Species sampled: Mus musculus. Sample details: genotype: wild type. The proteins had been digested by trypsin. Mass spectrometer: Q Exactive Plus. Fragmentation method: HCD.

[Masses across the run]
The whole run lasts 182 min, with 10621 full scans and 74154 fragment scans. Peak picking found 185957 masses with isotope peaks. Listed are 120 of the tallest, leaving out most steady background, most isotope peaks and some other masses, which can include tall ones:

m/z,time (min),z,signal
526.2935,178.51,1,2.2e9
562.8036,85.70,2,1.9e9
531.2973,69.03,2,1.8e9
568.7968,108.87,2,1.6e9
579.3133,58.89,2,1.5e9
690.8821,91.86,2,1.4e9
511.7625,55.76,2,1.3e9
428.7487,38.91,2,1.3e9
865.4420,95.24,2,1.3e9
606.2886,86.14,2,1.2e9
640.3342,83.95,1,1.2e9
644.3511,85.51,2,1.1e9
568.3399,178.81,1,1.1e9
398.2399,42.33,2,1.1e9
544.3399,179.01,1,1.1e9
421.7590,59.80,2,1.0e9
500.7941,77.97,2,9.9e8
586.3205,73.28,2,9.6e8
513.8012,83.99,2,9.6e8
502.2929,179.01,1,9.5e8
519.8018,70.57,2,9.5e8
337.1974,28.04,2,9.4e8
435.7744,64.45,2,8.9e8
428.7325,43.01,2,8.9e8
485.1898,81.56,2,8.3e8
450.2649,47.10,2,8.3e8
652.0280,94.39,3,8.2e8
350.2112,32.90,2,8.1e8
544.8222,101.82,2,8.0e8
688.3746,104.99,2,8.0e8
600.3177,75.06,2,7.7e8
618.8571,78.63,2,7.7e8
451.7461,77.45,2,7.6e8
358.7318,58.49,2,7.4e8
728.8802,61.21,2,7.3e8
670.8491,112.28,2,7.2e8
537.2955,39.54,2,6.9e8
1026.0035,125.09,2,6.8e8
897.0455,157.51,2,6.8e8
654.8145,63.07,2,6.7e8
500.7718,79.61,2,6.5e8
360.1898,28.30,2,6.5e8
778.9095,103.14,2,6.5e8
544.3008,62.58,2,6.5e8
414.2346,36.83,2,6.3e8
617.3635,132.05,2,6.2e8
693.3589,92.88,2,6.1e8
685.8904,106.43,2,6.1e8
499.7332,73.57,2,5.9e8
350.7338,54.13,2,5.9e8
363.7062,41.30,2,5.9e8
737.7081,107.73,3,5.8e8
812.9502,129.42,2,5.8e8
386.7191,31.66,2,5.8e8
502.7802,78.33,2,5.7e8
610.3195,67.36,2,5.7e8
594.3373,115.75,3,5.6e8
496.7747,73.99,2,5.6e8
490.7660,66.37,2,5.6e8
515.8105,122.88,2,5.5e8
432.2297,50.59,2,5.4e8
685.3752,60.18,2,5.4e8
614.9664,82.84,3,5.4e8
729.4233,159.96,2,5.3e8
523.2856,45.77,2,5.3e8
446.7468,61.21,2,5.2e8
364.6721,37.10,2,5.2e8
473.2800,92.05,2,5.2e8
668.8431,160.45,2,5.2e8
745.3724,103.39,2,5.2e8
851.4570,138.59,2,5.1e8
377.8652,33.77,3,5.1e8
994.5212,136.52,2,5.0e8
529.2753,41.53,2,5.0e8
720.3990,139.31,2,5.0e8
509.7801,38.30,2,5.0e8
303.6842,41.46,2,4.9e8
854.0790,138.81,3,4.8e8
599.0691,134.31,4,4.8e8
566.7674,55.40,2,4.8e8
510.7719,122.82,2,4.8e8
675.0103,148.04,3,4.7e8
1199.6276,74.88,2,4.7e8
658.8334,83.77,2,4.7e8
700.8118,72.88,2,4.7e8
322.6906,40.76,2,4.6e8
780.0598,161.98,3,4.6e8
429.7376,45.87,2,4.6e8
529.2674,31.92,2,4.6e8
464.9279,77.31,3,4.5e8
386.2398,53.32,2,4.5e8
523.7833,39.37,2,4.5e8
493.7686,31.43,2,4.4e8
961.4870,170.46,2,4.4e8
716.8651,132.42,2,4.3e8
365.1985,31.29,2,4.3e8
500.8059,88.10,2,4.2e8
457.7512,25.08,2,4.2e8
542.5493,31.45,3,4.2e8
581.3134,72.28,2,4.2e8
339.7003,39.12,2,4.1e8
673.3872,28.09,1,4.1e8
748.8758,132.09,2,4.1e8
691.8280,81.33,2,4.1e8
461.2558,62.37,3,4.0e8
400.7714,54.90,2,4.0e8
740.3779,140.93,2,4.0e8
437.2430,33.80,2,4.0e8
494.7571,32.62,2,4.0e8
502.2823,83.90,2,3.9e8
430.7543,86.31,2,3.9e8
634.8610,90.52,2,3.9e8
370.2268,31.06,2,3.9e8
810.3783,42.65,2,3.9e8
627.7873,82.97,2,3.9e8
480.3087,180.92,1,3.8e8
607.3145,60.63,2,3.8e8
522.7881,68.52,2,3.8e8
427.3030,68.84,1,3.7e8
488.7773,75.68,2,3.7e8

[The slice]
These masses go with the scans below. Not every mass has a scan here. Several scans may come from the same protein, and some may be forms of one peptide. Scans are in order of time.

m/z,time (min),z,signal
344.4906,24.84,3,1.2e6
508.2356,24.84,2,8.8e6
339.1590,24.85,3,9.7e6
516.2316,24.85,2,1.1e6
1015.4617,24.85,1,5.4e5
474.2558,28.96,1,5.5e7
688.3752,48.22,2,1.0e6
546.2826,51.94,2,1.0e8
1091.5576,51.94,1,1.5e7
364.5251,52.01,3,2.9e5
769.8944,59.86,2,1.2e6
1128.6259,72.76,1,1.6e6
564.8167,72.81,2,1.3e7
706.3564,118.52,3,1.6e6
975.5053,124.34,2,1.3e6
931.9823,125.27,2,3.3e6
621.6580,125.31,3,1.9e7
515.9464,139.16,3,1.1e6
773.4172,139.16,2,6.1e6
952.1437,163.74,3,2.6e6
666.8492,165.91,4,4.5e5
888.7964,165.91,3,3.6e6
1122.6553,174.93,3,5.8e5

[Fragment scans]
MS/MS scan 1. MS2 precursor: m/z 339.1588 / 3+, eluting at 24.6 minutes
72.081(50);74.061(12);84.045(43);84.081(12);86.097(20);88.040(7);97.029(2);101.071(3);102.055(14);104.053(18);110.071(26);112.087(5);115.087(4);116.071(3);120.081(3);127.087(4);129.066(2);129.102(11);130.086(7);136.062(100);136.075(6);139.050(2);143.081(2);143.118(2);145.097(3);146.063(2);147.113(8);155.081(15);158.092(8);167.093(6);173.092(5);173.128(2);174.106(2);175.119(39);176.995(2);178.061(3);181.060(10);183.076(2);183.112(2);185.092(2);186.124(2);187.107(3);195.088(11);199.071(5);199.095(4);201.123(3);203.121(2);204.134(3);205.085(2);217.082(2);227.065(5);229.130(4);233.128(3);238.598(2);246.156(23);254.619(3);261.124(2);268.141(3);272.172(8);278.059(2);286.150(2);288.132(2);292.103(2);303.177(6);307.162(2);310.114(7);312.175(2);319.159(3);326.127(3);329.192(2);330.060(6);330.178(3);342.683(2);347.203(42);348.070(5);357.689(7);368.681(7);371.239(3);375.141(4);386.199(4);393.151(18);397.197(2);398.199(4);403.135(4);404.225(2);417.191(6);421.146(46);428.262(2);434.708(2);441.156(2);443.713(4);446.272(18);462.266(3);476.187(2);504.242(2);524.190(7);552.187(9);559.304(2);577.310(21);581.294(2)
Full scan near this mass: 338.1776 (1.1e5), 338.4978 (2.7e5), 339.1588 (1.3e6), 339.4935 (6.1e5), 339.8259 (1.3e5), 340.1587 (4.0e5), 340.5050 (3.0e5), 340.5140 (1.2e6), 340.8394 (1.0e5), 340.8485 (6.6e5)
Suggested sequence: EDGHMVTAR
Confidence: 99%
Runners-up: none
Assignments:
72.081 → imm V
74.061 → imm T
84.045 → imm E-18
88.040 → imm D
102.055 → a1
104.053 → imm M
110.071 → imm H
112.087 → imm R-17
145.097 → int. TA-28
155.081 → int. TA-18
158.092 → y1-17
167.093 → int. GH-28
173.092 → int. TA
173.128 → int. VT-28
174.106 → y3^2+
175.119 → y1
183.112 → int. VT-18
195.088 → int. GH
201.123 → int. VT
217.082 → a2
227.065 → b2-18
229.130 → y2-17
246.156 → y2
310.114 → int. DGH
326.127 → b6-18^2+
329.192 → y3-18
330.178 → y3-17
347.203 → y3
357.689 → y6^2+
386.199 → y7^2+
421.146 → b4-18
428.262 → y4-18
434.708 → y8-18^2+
441.156 → int. DGHM
443.713 → y8^2+
446.272 → y4
552.187 → b5-18
559.304 → y5-18
577.310 → y5

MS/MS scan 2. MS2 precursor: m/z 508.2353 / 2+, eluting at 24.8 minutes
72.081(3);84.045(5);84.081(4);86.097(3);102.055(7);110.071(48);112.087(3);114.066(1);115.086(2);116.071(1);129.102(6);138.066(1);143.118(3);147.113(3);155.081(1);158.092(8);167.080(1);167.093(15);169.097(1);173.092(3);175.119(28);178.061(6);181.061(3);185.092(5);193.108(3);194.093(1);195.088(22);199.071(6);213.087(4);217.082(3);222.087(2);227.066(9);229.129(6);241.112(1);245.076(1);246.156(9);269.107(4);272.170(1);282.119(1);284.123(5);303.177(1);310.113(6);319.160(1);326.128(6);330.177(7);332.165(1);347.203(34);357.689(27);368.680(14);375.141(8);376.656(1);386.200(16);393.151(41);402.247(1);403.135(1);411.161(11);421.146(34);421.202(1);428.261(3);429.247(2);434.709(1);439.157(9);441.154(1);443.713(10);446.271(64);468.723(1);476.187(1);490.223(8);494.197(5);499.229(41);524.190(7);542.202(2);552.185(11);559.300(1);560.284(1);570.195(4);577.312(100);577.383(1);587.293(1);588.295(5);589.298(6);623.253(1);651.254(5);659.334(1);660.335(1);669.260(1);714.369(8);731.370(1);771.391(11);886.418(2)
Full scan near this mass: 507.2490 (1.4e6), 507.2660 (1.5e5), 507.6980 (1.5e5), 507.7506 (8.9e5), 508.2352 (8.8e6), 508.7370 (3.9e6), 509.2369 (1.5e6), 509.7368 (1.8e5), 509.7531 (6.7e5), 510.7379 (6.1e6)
The same neutral mass as scan 1, in a different charge state and at about the same time. Recurring here: scan 1's y1, y2, y3, y4, y5, y6^2+, y7^2+ and y8^2+.
Suggested sequence: EDGHMVTAR
Confidence: 99%
Runners-up: none
Assignments:
72.081 → imm V
84.045 → imm E-18
102.055 → a1
110.071 → imm H
112.087 → imm R-17
155.081 → int. TA-18
158.092 → y1-17
167.093 → int. GH-28
173.092 → int. TA
175.119 → y1
195.088 → int. GH
217.082 → a2
227.066 → b2-18
229.129 → y2-17
241.112 → int. HM-28
245.076 → b2
246.156 → y2
269.107 → int. HM
310.113 → int. DGH
326.128 → b6-18^2+
330.177 → y3-17
332.165 → int. MVT
347.203 → y3
357.689 → y6^2+
376.656 → b7-18^2+
386.200 → y7^2+
411.161 → a4
421.146 → b4-18
428.261 → y4-18
429.247 → y4-17
434.709 → y8-18^2+
439.157 → b4
441.154 → int. DGHM
443.713 → y8^2+
446.271 → y4
499.229 → precursor-18^2+
542.202 → a5
552.185 → b5-18
559.300 → y5-18
560.284 → y5-17
570.195 → b5
577.312 → y5
651.254 → b6-18
669.260 → b6
714.369 → y6
771.391 → y7
886.418 → y8

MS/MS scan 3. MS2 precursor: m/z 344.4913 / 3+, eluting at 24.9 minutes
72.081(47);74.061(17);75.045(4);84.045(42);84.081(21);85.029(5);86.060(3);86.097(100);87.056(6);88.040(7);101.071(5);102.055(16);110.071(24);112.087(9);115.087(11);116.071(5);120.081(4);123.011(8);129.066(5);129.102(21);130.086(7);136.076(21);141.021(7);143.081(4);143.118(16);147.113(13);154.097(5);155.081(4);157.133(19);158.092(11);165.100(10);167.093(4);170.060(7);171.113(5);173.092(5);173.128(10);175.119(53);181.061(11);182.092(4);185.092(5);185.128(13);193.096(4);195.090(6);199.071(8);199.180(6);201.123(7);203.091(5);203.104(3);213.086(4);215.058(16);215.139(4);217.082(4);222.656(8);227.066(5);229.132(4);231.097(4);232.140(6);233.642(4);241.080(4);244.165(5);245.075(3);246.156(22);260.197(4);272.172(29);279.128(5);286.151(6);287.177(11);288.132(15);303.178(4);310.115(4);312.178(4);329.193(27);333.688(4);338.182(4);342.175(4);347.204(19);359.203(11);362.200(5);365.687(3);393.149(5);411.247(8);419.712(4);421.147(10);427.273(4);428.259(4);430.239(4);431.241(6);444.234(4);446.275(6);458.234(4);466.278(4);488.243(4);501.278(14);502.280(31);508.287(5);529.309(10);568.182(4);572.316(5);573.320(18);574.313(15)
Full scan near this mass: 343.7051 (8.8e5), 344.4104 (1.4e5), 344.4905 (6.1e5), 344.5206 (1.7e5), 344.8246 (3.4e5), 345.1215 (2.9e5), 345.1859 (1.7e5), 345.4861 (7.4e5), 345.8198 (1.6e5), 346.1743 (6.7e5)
Against scan 2, this peptide measures about 16.00 Da heavier. The peaks in common include scan 2's b2, y1, y2, y3 and y4. Moved by the same mass, divided by the ion's charge: that scan's y6^2+ to 365.687.
Suggested sequence: EDGHM[Oxidation]VTAR
Confidence: 99%
Runners-up: none
Assignments:
72.081 → imm V
74.061 → imm T
84.045 → imm E-18
88.040 → imm D
102.055 → a1
110.071 → imm H
112.087 → imm R-17
158.092 → y1-17
165.100 → y3-18^2+
175.119 → y1
217.082 → a2
227.066 → b2-18
229.132 → y2-17
245.075 → b2
246.156 → y2
310.115 → int. DGH
329.193 → y3-18
333.688 → y6-64^2+
347.204 → y3
365.687 → y6^2+
421.147 → b4-18
428.259 → y4-18
446.275 → y4
529.309 → y5-64
568.182 → b5-18
Probable second peptide in the scan: LAAAPSR/2 at m/z 343.20, with b2 185.128, y3 359.203, y4 430.239, y5 501.278, y6 572.316

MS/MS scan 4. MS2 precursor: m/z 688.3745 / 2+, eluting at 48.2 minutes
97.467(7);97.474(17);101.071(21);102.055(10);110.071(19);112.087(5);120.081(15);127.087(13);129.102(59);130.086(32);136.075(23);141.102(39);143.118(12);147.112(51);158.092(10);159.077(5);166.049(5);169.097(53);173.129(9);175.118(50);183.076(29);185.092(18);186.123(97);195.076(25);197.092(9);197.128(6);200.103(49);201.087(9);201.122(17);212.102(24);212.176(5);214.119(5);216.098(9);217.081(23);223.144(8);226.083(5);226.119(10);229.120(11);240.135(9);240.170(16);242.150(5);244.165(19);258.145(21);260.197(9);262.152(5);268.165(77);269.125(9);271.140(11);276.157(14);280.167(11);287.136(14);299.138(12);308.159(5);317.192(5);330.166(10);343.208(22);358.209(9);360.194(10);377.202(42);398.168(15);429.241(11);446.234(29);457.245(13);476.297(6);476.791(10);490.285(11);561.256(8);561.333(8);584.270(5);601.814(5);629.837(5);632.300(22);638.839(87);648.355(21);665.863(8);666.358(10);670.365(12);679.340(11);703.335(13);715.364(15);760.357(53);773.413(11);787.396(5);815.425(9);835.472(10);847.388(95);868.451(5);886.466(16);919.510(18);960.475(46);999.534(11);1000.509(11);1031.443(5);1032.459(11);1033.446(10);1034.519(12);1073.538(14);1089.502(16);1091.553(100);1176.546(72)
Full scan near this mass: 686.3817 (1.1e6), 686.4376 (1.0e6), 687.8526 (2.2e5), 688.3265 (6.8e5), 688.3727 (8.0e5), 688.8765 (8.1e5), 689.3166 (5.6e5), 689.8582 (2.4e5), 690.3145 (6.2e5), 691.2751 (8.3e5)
Suggested sequence: VK[Carbamidomethyl]GDGTISAITEK
Confidence: 70%
Runners-up: none
Assignments:
102.055 → imm E
129.102 → y1-18
130.086 → y1-17
147.112 → y1
258.145 → y2-18
268.165 → b2-17
276.157 → y2
308.159 → b6^2+
377.202 → y3
457.245 → b4
490.285 → y4
561.333 → y5
629.837 → y12-18^2+
638.839 → y12^2+
648.355 → y6
815.425 → b8
868.451 → b9-18
886.466 → b9
919.510 → y9
999.534 → b10
1034.519 → y10
1073.538 → y11-18
1091.553 → y11

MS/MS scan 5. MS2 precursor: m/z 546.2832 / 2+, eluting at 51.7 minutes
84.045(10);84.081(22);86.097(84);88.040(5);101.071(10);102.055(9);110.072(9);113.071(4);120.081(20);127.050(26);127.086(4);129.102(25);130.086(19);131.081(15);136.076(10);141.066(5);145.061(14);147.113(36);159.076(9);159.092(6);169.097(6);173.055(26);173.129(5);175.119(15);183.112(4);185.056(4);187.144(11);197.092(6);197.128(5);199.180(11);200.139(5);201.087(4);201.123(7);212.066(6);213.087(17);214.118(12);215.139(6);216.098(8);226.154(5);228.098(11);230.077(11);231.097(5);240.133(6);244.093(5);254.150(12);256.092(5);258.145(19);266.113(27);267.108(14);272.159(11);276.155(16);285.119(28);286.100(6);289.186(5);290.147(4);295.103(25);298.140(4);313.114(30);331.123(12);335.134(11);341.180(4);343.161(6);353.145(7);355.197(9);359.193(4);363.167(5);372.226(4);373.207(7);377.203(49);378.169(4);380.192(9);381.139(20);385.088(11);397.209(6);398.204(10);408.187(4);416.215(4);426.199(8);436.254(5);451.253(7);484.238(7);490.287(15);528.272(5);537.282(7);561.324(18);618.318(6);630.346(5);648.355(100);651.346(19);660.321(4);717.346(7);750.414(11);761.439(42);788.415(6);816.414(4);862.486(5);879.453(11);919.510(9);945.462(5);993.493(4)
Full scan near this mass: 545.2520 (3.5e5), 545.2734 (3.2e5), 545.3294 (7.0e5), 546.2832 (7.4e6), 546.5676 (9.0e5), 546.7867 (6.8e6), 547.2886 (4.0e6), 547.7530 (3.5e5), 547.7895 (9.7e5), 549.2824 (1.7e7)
Suggested sequence: GDGTISAITEK
Confidence: 99%
Runners-up: none
Assignments:
84.045 → imm E-18
84.081 → imm K-17
86.097 → imm L/I
88.040 → imm D
102.055 → imm E
129.102 → y1-18
130.086 → y1-17
131.081 → int. GT-28
141.066 → int. GT-18
145.061 → a2
147.113 → y1
159.076 → int. GT
173.055 → b2
173.129 → int. IS-28
183.112 → int. IS-18
187.144 → int. TI-28
197.128 → int. TI-18
201.123 → int. IS
212.066 → b3-18
213.087 → int. TE-18
215.139 → int. TI
230.077 → b3
231.097 → int. TE
258.145 → y2-18
272.159 → y5-18^2+
276.155 → y2
313.114 → b4-18
331.123 → b4
359.193 → y3-18
373.207 → int. TISA
377.203 → y3
426.199 → b5-18
451.253 → y9-18^2+
490.287 → y4
537.282 → precursor-18^2+
561.324 → y5
630.346 → y6-18
648.355 → y6
761.439 → y7
788.415 → a9
816.414 → b9
862.486 → y8
919.510 → y9
Probable second peptide in the scan: VNEVSQFAAK/2 at m/z 546.79, with b2 214.118, y3 289.186, b3 343.161, y4 436.254, y6 651.346, y7 750.414, y8 879.453, y9 993.493

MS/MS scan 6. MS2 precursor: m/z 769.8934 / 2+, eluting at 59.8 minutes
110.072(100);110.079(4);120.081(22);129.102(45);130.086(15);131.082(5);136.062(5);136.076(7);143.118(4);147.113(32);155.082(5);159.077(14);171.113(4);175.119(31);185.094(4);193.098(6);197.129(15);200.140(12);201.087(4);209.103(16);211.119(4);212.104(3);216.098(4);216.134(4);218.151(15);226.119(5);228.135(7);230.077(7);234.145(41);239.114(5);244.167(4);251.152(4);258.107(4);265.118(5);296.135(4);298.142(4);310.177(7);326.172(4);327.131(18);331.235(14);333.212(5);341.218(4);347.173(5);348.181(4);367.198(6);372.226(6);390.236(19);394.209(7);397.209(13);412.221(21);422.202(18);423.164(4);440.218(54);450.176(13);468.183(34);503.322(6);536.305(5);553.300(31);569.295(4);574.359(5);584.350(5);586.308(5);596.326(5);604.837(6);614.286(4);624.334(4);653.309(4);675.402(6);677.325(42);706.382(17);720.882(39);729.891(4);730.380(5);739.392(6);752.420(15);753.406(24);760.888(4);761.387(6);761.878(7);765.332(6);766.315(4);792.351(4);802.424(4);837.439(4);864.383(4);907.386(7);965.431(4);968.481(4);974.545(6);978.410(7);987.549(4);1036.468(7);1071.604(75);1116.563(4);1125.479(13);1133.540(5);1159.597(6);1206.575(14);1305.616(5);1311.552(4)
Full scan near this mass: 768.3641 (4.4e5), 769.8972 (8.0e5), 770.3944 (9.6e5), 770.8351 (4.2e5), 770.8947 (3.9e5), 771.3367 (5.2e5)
Suggested sequence: DNTHPAEVTALGVSK
Confidence: 99%
Runners-up: none
Assignments:
110.072 → imm H
129.102 → y1-18
130.086 → y1-17
147.113 → y1
216.134 → y2-18
230.077 → b2
234.145 → y2
298.142 → int. PAE
333.212 → y3
341.218 → int. ALGV
372.226 → y4-18
390.236 → y4
397.209 → int. PAEV
450.176 → b4-18
468.183 → b4
503.322 → y5
536.305 → y11^2+
569.295 → int. PAEVTA
574.359 → y6
596.326 → y12-17^2+
604.837 → y12^2+
675.402 → y7
760.888 → precursor-18^2+
761.387 → precursor-17^2+
864.383 → b8
965.431 → b9
974.545 → y10
1036.468 → b10
1071.604 → y11
1206.575 → b12
Probable second peptide in the scan: SAAGEFADDPC[Carbamidomethyl]SSVK/2 at m/z 770.83, with b2 159.077, y6 677.325, y7 792.351, y8 907.386, y12 1311.552

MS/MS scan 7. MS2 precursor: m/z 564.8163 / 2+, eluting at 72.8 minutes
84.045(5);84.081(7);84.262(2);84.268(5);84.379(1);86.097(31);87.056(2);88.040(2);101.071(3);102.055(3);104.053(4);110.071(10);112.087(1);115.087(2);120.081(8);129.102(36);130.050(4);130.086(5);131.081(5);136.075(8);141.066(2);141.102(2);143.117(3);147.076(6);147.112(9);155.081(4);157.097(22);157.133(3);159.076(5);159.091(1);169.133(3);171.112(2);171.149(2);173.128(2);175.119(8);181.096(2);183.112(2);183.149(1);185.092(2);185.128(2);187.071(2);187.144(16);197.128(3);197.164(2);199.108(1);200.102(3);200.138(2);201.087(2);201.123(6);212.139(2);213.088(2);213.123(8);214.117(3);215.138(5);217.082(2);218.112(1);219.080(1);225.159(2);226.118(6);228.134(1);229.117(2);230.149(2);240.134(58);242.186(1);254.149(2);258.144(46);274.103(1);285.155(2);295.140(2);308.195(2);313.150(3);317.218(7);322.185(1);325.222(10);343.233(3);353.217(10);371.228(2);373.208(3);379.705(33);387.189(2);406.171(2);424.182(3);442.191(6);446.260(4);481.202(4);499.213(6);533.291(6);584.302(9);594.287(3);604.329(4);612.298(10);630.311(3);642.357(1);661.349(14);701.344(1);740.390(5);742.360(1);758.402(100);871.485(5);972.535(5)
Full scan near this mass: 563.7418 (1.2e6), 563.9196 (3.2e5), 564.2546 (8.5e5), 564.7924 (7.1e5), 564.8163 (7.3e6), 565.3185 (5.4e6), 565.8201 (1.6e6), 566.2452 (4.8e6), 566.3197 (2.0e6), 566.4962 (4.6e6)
Suggested sequence: GVTLPGASEGIK
Confidence: 99%
Runners-up: none
Assignments:
84.045 → imm E-18
84.081 → imm K-17
86.097 → imm L/I
102.055 → imm E
129.102 → a2
130.086 → y1-17
131.081 → int. AS-28
141.066 → int. AS-18
143.117 → int. GI-28
147.112 → y1
155.081 → int. PG
157.097 → b2
159.076 → int. AS
171.112 → int. GI
173.128 → int. VT-28
183.112 → int. VT-18
187.071 → int. EG
187.144 → int. TL-28
197.128 → int. TL-18
201.123 → int. VT
215.138 → int. TL
217.082 → int. SE
226.118 → int. PGA
230.149 → a3
240.134 → b3-18
242.186 → y2-18
258.144 → b3
274.103 → int. SEG
313.150 → int. PGAS
317.218 → y3
343.233 → a4
353.217 → b4-18
371.228 → b4
379.705 → y8^2+
387.189 → int. SEGI
442.191 → int. PGASE
446.260 → y4
499.213 → int. PGASEG
533.291 → y5
604.329 → y6
661.349 → y7
740.390 → y8-18
758.402 → y8
871.485 → y9
972.535 → y10

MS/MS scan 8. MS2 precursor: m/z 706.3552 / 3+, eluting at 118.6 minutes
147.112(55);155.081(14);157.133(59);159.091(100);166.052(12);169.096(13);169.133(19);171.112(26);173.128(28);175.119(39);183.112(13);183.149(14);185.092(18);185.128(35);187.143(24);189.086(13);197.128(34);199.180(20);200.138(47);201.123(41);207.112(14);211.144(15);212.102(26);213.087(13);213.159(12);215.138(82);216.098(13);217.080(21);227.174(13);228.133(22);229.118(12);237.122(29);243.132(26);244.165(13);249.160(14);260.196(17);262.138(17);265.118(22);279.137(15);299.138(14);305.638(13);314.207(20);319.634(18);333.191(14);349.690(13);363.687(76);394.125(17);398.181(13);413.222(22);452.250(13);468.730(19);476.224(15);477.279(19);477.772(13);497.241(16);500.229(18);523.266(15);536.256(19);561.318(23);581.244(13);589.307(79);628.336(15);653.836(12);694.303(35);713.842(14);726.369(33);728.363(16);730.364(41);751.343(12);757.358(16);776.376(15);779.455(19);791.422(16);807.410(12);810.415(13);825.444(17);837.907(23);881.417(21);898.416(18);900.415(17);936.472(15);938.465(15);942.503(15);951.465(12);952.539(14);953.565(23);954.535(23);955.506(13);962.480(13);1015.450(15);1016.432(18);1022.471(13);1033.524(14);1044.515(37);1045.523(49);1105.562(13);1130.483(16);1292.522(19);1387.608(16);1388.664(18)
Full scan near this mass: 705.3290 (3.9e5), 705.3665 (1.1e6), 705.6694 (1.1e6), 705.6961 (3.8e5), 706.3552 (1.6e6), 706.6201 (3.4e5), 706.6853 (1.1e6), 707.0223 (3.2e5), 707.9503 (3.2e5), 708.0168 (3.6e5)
Suggested sequence: EILSPVDIIDRN[Deamidated]NHHNMV
Confidence: 20%
Runners-up: EILSPVDIIDRNN[Deamidated]HHNMV (confidence 10%)
Assignments for the first candidate:
215.138 → a2
243.132 → b2
500.229 → y4
751.343 → y6
837.907 → y14^2+
881.417 → y15^2+
1022.471 → y8

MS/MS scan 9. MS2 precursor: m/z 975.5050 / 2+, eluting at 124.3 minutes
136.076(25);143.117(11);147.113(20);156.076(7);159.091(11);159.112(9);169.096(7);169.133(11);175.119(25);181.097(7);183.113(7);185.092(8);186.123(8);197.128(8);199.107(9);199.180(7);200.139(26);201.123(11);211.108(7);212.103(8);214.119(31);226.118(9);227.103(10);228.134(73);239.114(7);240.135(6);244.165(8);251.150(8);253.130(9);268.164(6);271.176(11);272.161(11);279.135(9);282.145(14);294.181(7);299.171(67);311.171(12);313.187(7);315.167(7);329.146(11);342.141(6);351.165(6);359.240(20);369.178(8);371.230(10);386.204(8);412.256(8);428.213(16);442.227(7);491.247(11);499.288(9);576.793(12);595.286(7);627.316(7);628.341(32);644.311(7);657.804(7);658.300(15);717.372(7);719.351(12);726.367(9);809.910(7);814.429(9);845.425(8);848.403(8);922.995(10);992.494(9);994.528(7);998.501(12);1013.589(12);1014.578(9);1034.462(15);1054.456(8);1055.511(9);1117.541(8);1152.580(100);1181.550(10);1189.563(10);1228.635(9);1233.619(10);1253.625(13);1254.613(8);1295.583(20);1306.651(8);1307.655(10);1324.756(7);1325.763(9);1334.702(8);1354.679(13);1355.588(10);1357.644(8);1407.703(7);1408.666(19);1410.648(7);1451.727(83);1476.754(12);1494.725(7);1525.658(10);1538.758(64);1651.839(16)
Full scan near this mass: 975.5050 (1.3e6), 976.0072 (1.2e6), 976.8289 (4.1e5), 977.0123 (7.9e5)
Suggested sequence: NLAISPTTPGPSWPGDALR
Confidence: 99%
Runners-up: none
Assignments:
159.091 → imm W
175.119 → y1
181.097 → int. PT-18
183.113 → int. IS-18
185.092 → int. SP
199.107 → int. PT
200.139 → a2
201.123 → int. IS
211.108 → b2-17
228.134 → b2
271.176 → a3
272.161 → int. AIS
282.145 → b3-17
299.171 → b3
359.240 → y3
412.256 → b4
491.247 → y9-17^2+
499.288 → b5
576.793 → y11^2+
627.316 → y12^2+
628.341 → y6
726.367 → y14^2+
998.501 → y9
1152.580 → y11
1253.625 → y12
1354.679 → y13
1451.727 → y14
1476.754 → b15
1538.758 → y15
1651.839 → y16

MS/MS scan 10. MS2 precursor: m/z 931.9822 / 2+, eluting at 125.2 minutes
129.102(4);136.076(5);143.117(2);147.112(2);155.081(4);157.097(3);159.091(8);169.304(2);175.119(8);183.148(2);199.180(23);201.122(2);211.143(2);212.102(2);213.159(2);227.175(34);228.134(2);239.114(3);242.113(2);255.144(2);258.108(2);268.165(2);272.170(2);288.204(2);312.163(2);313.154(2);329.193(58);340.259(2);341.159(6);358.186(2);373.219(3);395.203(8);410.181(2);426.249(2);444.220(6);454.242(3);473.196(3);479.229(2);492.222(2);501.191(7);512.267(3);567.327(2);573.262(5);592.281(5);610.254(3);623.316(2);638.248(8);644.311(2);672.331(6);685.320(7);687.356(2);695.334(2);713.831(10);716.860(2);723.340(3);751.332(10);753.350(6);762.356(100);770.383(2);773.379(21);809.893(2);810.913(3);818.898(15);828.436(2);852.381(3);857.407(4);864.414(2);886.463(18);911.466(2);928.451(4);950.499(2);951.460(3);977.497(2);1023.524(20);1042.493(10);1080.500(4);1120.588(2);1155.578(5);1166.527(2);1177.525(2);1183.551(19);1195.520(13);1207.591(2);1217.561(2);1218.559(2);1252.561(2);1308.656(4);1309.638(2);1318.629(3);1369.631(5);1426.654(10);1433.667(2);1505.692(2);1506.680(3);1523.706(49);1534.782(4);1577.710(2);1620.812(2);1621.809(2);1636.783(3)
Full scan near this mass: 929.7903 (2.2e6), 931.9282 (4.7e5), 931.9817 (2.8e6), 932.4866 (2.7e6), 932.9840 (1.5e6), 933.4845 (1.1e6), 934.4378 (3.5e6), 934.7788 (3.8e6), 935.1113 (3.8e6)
Suggested sequence: LLLPGWC[Carbamidomethyl]HLTVEDGPR
Confidence: 99%
Runners-up: none
Assignments:
155.081 → int. PG
159.091 → imm W
175.119 → y1
183.148 → int. LP-28
199.180 → a2
201.122 → int. TV
211.143 → int. LP
227.175 → b2
255.144 → y2-17
268.165 → int. LPG
272.170 → y2
312.163 → y3-17
329.193 → y3
340.259 → b3
341.159 → int. PGW
444.220 → y4
454.242 → int. LPGW
501.191 → int. PGWC[Carbamidomethyl]
512.267 → y9^2+
573.262 → y5
592.281 → y10^2+
638.248 → int. PGWC[Carbamidomethyl]H
672.331 → y6
685.320 → y11^2+
713.831 → y12^2+
751.332 → int. PGWC[Carbamidomethyl]HL
753.350 → y13-18^2+
762.356 → y13^2+
773.379 → y7
809.893 → y14-18^2+
818.898 → y14^2+
886.463 → y8
977.497 → b8
1023.524 → y9
1166.527 → y10-17
1183.551 → y10
1369.631 → y11
1426.654 → y12
1505.692 → y13-18
1506.680 → y13-17
1523.706 → y13
1534.782 → b13
1636.783 → y14

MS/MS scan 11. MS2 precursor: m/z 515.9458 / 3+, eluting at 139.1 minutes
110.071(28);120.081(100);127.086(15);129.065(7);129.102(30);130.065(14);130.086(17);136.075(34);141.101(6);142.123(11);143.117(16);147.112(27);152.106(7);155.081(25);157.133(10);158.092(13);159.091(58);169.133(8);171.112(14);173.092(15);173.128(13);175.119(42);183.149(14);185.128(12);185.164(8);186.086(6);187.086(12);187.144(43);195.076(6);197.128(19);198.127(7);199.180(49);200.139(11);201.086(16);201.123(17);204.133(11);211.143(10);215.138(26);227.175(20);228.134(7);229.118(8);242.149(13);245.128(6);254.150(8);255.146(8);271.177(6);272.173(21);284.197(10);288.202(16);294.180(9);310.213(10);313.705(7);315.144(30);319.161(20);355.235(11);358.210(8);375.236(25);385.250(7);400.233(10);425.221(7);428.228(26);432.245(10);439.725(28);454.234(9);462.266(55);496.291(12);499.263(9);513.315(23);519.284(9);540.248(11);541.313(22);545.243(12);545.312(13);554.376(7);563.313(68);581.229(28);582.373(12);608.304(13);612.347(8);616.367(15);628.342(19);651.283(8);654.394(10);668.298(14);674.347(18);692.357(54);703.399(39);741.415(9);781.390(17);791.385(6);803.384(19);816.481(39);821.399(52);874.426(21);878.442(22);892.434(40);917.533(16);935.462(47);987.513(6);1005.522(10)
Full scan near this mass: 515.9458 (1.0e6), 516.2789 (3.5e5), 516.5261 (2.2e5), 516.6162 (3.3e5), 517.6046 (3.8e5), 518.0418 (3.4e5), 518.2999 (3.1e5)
Suggested sequence: ILGAWLAEETSSLR
Confidence: 99%
Runners-up: none
Assignments:
158.092 → y1-17
159.091 → imm W
175.119 → y1
199.180 → a2
227.175 → b2
242.149 → int. LGA
271.177 → y2-17
284.197 → b3
288.202 → y2
315.144 → int. GAW
355.235 → b4
358.210 → y3-17
375.236 → y3
428.228 → int. LGAW
462.266 → y4
513.315 → a5
541.313 → b5
563.313 → y5
654.394 → b6
674.347 → y6-18
692.357 → y6
803.384 → y7-18
821.399 → y7
874.426 → y8-18
892.434 → y8
987.513 → y9-18
1005.522 → y9

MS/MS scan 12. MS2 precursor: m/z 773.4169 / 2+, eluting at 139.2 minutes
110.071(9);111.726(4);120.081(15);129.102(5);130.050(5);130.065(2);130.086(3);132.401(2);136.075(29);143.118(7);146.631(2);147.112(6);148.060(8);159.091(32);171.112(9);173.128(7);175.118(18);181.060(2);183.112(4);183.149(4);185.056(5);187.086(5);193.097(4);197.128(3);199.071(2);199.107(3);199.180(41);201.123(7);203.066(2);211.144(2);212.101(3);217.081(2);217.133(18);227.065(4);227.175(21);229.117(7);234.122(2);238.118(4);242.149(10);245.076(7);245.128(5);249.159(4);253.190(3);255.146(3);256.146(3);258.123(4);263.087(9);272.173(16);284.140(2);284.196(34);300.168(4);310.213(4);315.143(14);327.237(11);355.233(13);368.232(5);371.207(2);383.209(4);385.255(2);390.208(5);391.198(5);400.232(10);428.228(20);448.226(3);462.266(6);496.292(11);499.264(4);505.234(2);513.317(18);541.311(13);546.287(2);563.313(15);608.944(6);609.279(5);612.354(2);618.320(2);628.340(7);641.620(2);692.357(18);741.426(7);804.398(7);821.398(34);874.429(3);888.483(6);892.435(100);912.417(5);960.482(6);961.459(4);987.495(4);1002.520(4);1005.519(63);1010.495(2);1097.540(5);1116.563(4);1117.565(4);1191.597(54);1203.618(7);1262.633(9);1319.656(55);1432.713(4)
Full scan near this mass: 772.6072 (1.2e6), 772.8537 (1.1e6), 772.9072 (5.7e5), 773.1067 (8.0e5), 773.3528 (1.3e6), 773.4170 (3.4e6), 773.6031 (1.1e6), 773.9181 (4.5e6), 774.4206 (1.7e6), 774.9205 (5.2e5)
The same neutral mass as scan 11, in a different charge state and at about the same time. Shared peaks include that scan's b5, y1, y4, y5, y6, y7, y8 and y9.
Suggested sequence: ILGAWLAEETSSLR
Confidence: 99%
Runners-up: none
Assignments:
143.118 → int. LG-28
159.091 → imm W
171.112 → int. LG
173.128 → int. SL-28
175.118 → y1
183.112 → int. SL-18
199.180 → a2
201.123 → int. SL
227.175 → b2
242.149 → int. LGA
258.123 → int. AW
272.173 → int. WL-28
284.196 → b3
300.168 → int. WL
315.143 → int. GAW
327.237 → a4
355.233 → b4
371.207 → int. AWL
428.228 → int. LGAW
462.266 → y4
513.317 → a5
541.311 → b5
546.287 → y5-17
563.313 → y5
692.357 → y6
821.398 → y7
874.429 → y8-18
892.435 → y8
1005.519 → y9
1191.597 → y10
1262.633 → y11
1319.656 → y12

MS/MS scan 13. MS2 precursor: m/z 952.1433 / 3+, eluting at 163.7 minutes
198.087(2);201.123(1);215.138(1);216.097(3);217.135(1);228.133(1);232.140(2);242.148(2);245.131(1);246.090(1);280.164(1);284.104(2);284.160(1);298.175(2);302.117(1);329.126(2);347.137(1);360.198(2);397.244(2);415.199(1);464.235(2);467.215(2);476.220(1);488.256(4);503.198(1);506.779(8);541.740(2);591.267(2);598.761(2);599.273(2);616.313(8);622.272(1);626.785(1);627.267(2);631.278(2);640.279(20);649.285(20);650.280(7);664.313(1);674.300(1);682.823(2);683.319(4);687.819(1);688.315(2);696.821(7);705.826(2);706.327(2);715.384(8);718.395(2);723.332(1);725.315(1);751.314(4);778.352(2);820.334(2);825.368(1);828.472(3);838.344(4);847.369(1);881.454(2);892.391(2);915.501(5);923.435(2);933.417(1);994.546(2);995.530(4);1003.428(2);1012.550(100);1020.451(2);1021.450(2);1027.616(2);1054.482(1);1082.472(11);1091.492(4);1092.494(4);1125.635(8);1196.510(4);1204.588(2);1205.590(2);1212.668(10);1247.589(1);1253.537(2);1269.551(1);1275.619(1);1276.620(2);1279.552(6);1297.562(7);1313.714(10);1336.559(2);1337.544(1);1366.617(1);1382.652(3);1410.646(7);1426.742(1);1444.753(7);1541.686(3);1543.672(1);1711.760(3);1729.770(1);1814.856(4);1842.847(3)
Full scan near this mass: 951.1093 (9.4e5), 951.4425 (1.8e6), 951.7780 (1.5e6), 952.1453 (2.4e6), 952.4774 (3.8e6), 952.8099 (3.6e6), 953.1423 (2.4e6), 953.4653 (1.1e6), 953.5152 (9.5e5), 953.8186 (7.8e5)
Suggested sequence: RDAC[Carbamidomethyl]FTSLMNTLMTSLPSLVQQQGR
Confidence: 99%
Runners-up: none
Assignments:
198.087 → int. NT-18
201.123 → int. SL
215.138 → int. TL
216.097 → int. NT
217.135 → int. LM-28
228.133 → int. VQ
232.140 → y2
245.131 → int. LM
246.090 → int. MN
280.164 → int. SLP-18
298.175 → int. SLP
329.126 → int. MNT-18
347.137 → int. MNT
360.198 → y3
397.244 → int. PSLV
467.215 → b8-18^2+
476.220 → b8^2+
488.256 → y4
503.198 → b4
506.779 → y9^2+
541.740 → b9^2+
598.761 → b10^2+
616.313 → y5
640.279 → b11-18^2+
649.285 → b11^2+
696.821 → b12-18^2+
705.826 → b12^2+
706.327 → b12^2+ isotope
715.384 → y6
751.314 → b6
820.334 → b7-18
828.472 → y7
838.344 → b7
915.501 → y8
933.417 → b8-18
994.546 → y9-18
995.530 → y9-17
1012.550 → y9
1054.482 → a9
1082.472 → b9
1125.635 → y10
1196.510 → b10
1212.668 → y11
1279.552 → b11-18
1297.562 → b11
1313.714 → y12
1382.652 → a12
1410.646 → b12
1426.742 → y13-18
1444.753 → y13
1541.686 → b13
1711.760 → b15-18
1729.770 → b15
1814.856 → a16
1842.847 → b16

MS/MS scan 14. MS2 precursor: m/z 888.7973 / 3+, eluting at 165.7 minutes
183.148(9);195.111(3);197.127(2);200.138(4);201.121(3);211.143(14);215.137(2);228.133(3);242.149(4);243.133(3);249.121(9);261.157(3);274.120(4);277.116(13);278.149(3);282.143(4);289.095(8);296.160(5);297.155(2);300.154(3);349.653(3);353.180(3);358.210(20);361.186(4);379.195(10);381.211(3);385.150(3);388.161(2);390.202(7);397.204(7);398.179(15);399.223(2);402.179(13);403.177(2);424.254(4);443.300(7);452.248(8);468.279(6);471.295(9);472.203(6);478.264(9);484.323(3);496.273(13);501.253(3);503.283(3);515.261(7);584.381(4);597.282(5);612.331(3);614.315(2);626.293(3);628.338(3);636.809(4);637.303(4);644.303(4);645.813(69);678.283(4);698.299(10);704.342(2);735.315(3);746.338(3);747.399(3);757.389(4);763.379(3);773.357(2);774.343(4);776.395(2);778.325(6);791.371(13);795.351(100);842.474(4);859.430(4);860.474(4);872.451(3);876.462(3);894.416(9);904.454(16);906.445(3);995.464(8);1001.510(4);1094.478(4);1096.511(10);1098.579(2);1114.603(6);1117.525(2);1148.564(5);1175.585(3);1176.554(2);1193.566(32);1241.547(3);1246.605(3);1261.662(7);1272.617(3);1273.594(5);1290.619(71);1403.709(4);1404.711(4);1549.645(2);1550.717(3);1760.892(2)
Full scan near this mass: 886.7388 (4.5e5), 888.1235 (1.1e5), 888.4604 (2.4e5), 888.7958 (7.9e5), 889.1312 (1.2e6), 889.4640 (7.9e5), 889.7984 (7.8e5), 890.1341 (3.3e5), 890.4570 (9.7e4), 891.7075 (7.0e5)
Suggested sequence: FELC[Carbamidomethyl]QLLPLFLPPTTVPPEC[Carbamidomethyl]HR
Confidence: 99%
Runners-up: none
Assignments:
183.148 → int. LP-28
195.111 → int. PP
197.127 → int. VP
201.121 → int. TV
211.143 → int. LP
215.137 → int. EL-28
242.149 → int. QL
243.133 → int. EL
249.121 → a2
261.157 → int. LF
274.120 → int. LC[Carbamidomethyl]
277.116 → b2
278.149 → int. PPT-18
282.143 → int. PTT-18
289.095 → int. C[Carbamidomethyl]Q
296.160 → int. PPT
300.154 → int. PTT
349.653 → y5^2+
358.210 → int. PLF
390.202 → b3
397.204 → int. PPTT
398.179 → y6^2+
399.223 → int. PTTV
402.179 → int. LC[Carbamidomethyl]Q
471.295 → int. LPLF
472.203 → y3
496.273 → int. PPTTV
515.261 → int. LC[Carbamidomethyl]QL
597.282 → y10^2+
636.809 → y11-18^2+
637.303 → y11-17^2+
645.813 → y11^2+
678.283 → b5
698.299 → y5
763.379 → a6
773.357 → b6-18
774.343 → b6-17
778.325 → y6-17
791.371 → b6
795.351 → y6
872.451 → y15-17^2+
876.462 → a7
894.416 → y7
904.454 → b7
995.464 → y8
1001.510 → b8
1096.511 → y9
1114.603 → b9
1176.554 → y10-17
1193.566 → y10
1261.662 → b10
1272.617 → y11-18
1273.594 → y11-17
1290.619 → y11
1403.709 → y12
1404.711 → y12 isotope
1760.892 → y15

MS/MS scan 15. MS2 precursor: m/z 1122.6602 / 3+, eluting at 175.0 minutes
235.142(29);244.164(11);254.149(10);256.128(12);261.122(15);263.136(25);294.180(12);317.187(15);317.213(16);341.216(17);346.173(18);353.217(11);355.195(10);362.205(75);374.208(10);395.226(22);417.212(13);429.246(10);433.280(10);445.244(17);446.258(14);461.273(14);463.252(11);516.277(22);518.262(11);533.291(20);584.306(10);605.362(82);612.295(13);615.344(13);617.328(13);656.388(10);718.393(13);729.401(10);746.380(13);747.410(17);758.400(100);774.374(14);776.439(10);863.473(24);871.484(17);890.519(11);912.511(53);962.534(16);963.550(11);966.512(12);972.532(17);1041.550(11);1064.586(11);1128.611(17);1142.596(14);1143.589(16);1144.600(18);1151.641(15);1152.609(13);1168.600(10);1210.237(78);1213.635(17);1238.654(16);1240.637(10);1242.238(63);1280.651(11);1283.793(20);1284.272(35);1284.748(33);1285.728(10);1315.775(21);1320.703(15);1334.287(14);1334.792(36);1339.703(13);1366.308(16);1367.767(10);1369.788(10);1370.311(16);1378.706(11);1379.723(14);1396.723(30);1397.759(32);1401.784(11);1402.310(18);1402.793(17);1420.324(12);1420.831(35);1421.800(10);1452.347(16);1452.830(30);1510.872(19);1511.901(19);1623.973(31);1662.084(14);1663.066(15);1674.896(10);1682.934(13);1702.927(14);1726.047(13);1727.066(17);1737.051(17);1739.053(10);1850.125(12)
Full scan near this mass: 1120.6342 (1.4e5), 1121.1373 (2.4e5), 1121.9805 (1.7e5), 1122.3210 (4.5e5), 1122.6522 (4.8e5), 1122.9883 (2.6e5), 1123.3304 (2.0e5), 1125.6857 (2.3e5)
Suggested sequence: VVYVTATFPYIM[Oxidation]LLILLIRGVTLPGASEGIK via the M+2 peak
Confidence: 98%
Runners-up: none
Assignments:
317.213 → y3
346.173 → int. TFP
362.205 → b3
374.208 → int. PYI
417.212 → int. ATFP
433.280 → a4
446.258 → y4
461.273 → b4
463.252 → int. VYVT
533.291 → y5
615.344 → b6-18
747.410 → int. PYIM[Oxidation]LL
758.400 → y8
863.473 → b8-18
871.484 → y9
972.532 → y10
1128.611 → y12
1210.237 → y23-64^2+
1242.238 → y23^2+
1284.748 → y13
1315.775 → y24^2+
1334.287 → y25-64^2+
1334.792 → y25-64^2+ isotope
1366.308 → y25^2+
1401.784 → y26^2+
1420.324 → y27-64^2+
1420.831 → y27-64^2+ isotope
1452.347 → y27^2+
1510.872 → y15
1623.973 → y16
1737.051 → y17
1850.125 → y18

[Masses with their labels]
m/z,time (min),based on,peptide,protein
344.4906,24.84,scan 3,EDGHM[Oxidation]VTAR,Mtarc2
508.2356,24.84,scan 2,EDGHMVTAR,Mtarc2
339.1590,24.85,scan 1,EDGHMVTAR,Mtarc2
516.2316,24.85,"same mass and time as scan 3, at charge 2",EDGHM[Oxidation]VTAR,Mtarc2
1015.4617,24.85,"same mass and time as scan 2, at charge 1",EDGHMVTAR,Mtarc2
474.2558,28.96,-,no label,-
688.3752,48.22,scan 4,VK[Carbamidomethyl]GDGTISAITEK (uncertain),"Slc6a11, if the peptide is right"
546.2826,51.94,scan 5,GDGTISAITEK,Slc6a11
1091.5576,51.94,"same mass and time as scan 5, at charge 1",GDGTISAITEK,Slc6a11
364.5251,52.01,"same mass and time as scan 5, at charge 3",GDGTISAITEK,Slc6a11
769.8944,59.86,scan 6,DNTHPAEVTALGVSK,Wdfy3
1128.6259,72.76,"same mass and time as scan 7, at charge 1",GVTLPGASEGIK,Slc6a11
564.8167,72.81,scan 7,GVTLPGASEGIK,Slc6a11
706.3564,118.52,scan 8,EILSPVDIIDRN[Deamidated]NHHNMV (only a guess),"Plpp3, if the peptide is right"
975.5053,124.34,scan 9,NLAISPTTPGPSWPGDALR,Ncdn
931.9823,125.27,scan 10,LLLPGWC[Carbamidomethyl]HLTVEDGPR,Ncdn
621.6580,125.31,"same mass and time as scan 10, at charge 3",LLLPGWC[Carbamidomethyl]HLTVEDGPR,Ncdn
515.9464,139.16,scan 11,ILGAWLAEETSSLR,Ncdn
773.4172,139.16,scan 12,ILGAWLAEETSSLR,Ncdn
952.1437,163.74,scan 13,RDAC[Carbamidomethyl]FTSLMNTLMTSLPSLVQQQGR,Ncdn
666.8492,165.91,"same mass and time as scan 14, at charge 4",FELC[Carbamidomethyl]QLLPLFLPPTTVPPEC[Carbamidomethyl]HR,Ncdn
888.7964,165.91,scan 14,FELC[Carbamidomethyl]QLLPLFLPPTTVPPEC[Carbamidomethyl]HR,Ncdn
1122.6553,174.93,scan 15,VVYVTATFPYIM[Oxidation]LLILLIRGVTLPGASEGIK via the M+2 peak,Slc6a11

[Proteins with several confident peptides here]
- Scans 5, 7 and 15: 3 peptides of Sodium- and chloride-dependent GABA transporter 3 (Slc6a11, P31650). These scans cover residues 248-278 and 613-623 of its 627 residues. Scan 4 may belong here too.
- Scans 9, 10, 11, 12, 13 and 14: 5 peptides of Neurochondrin (Ncdn, Q9Z0E0). These scans cover residues 238-259, 398-411, 444-478 and 538-562 of its 729 residues.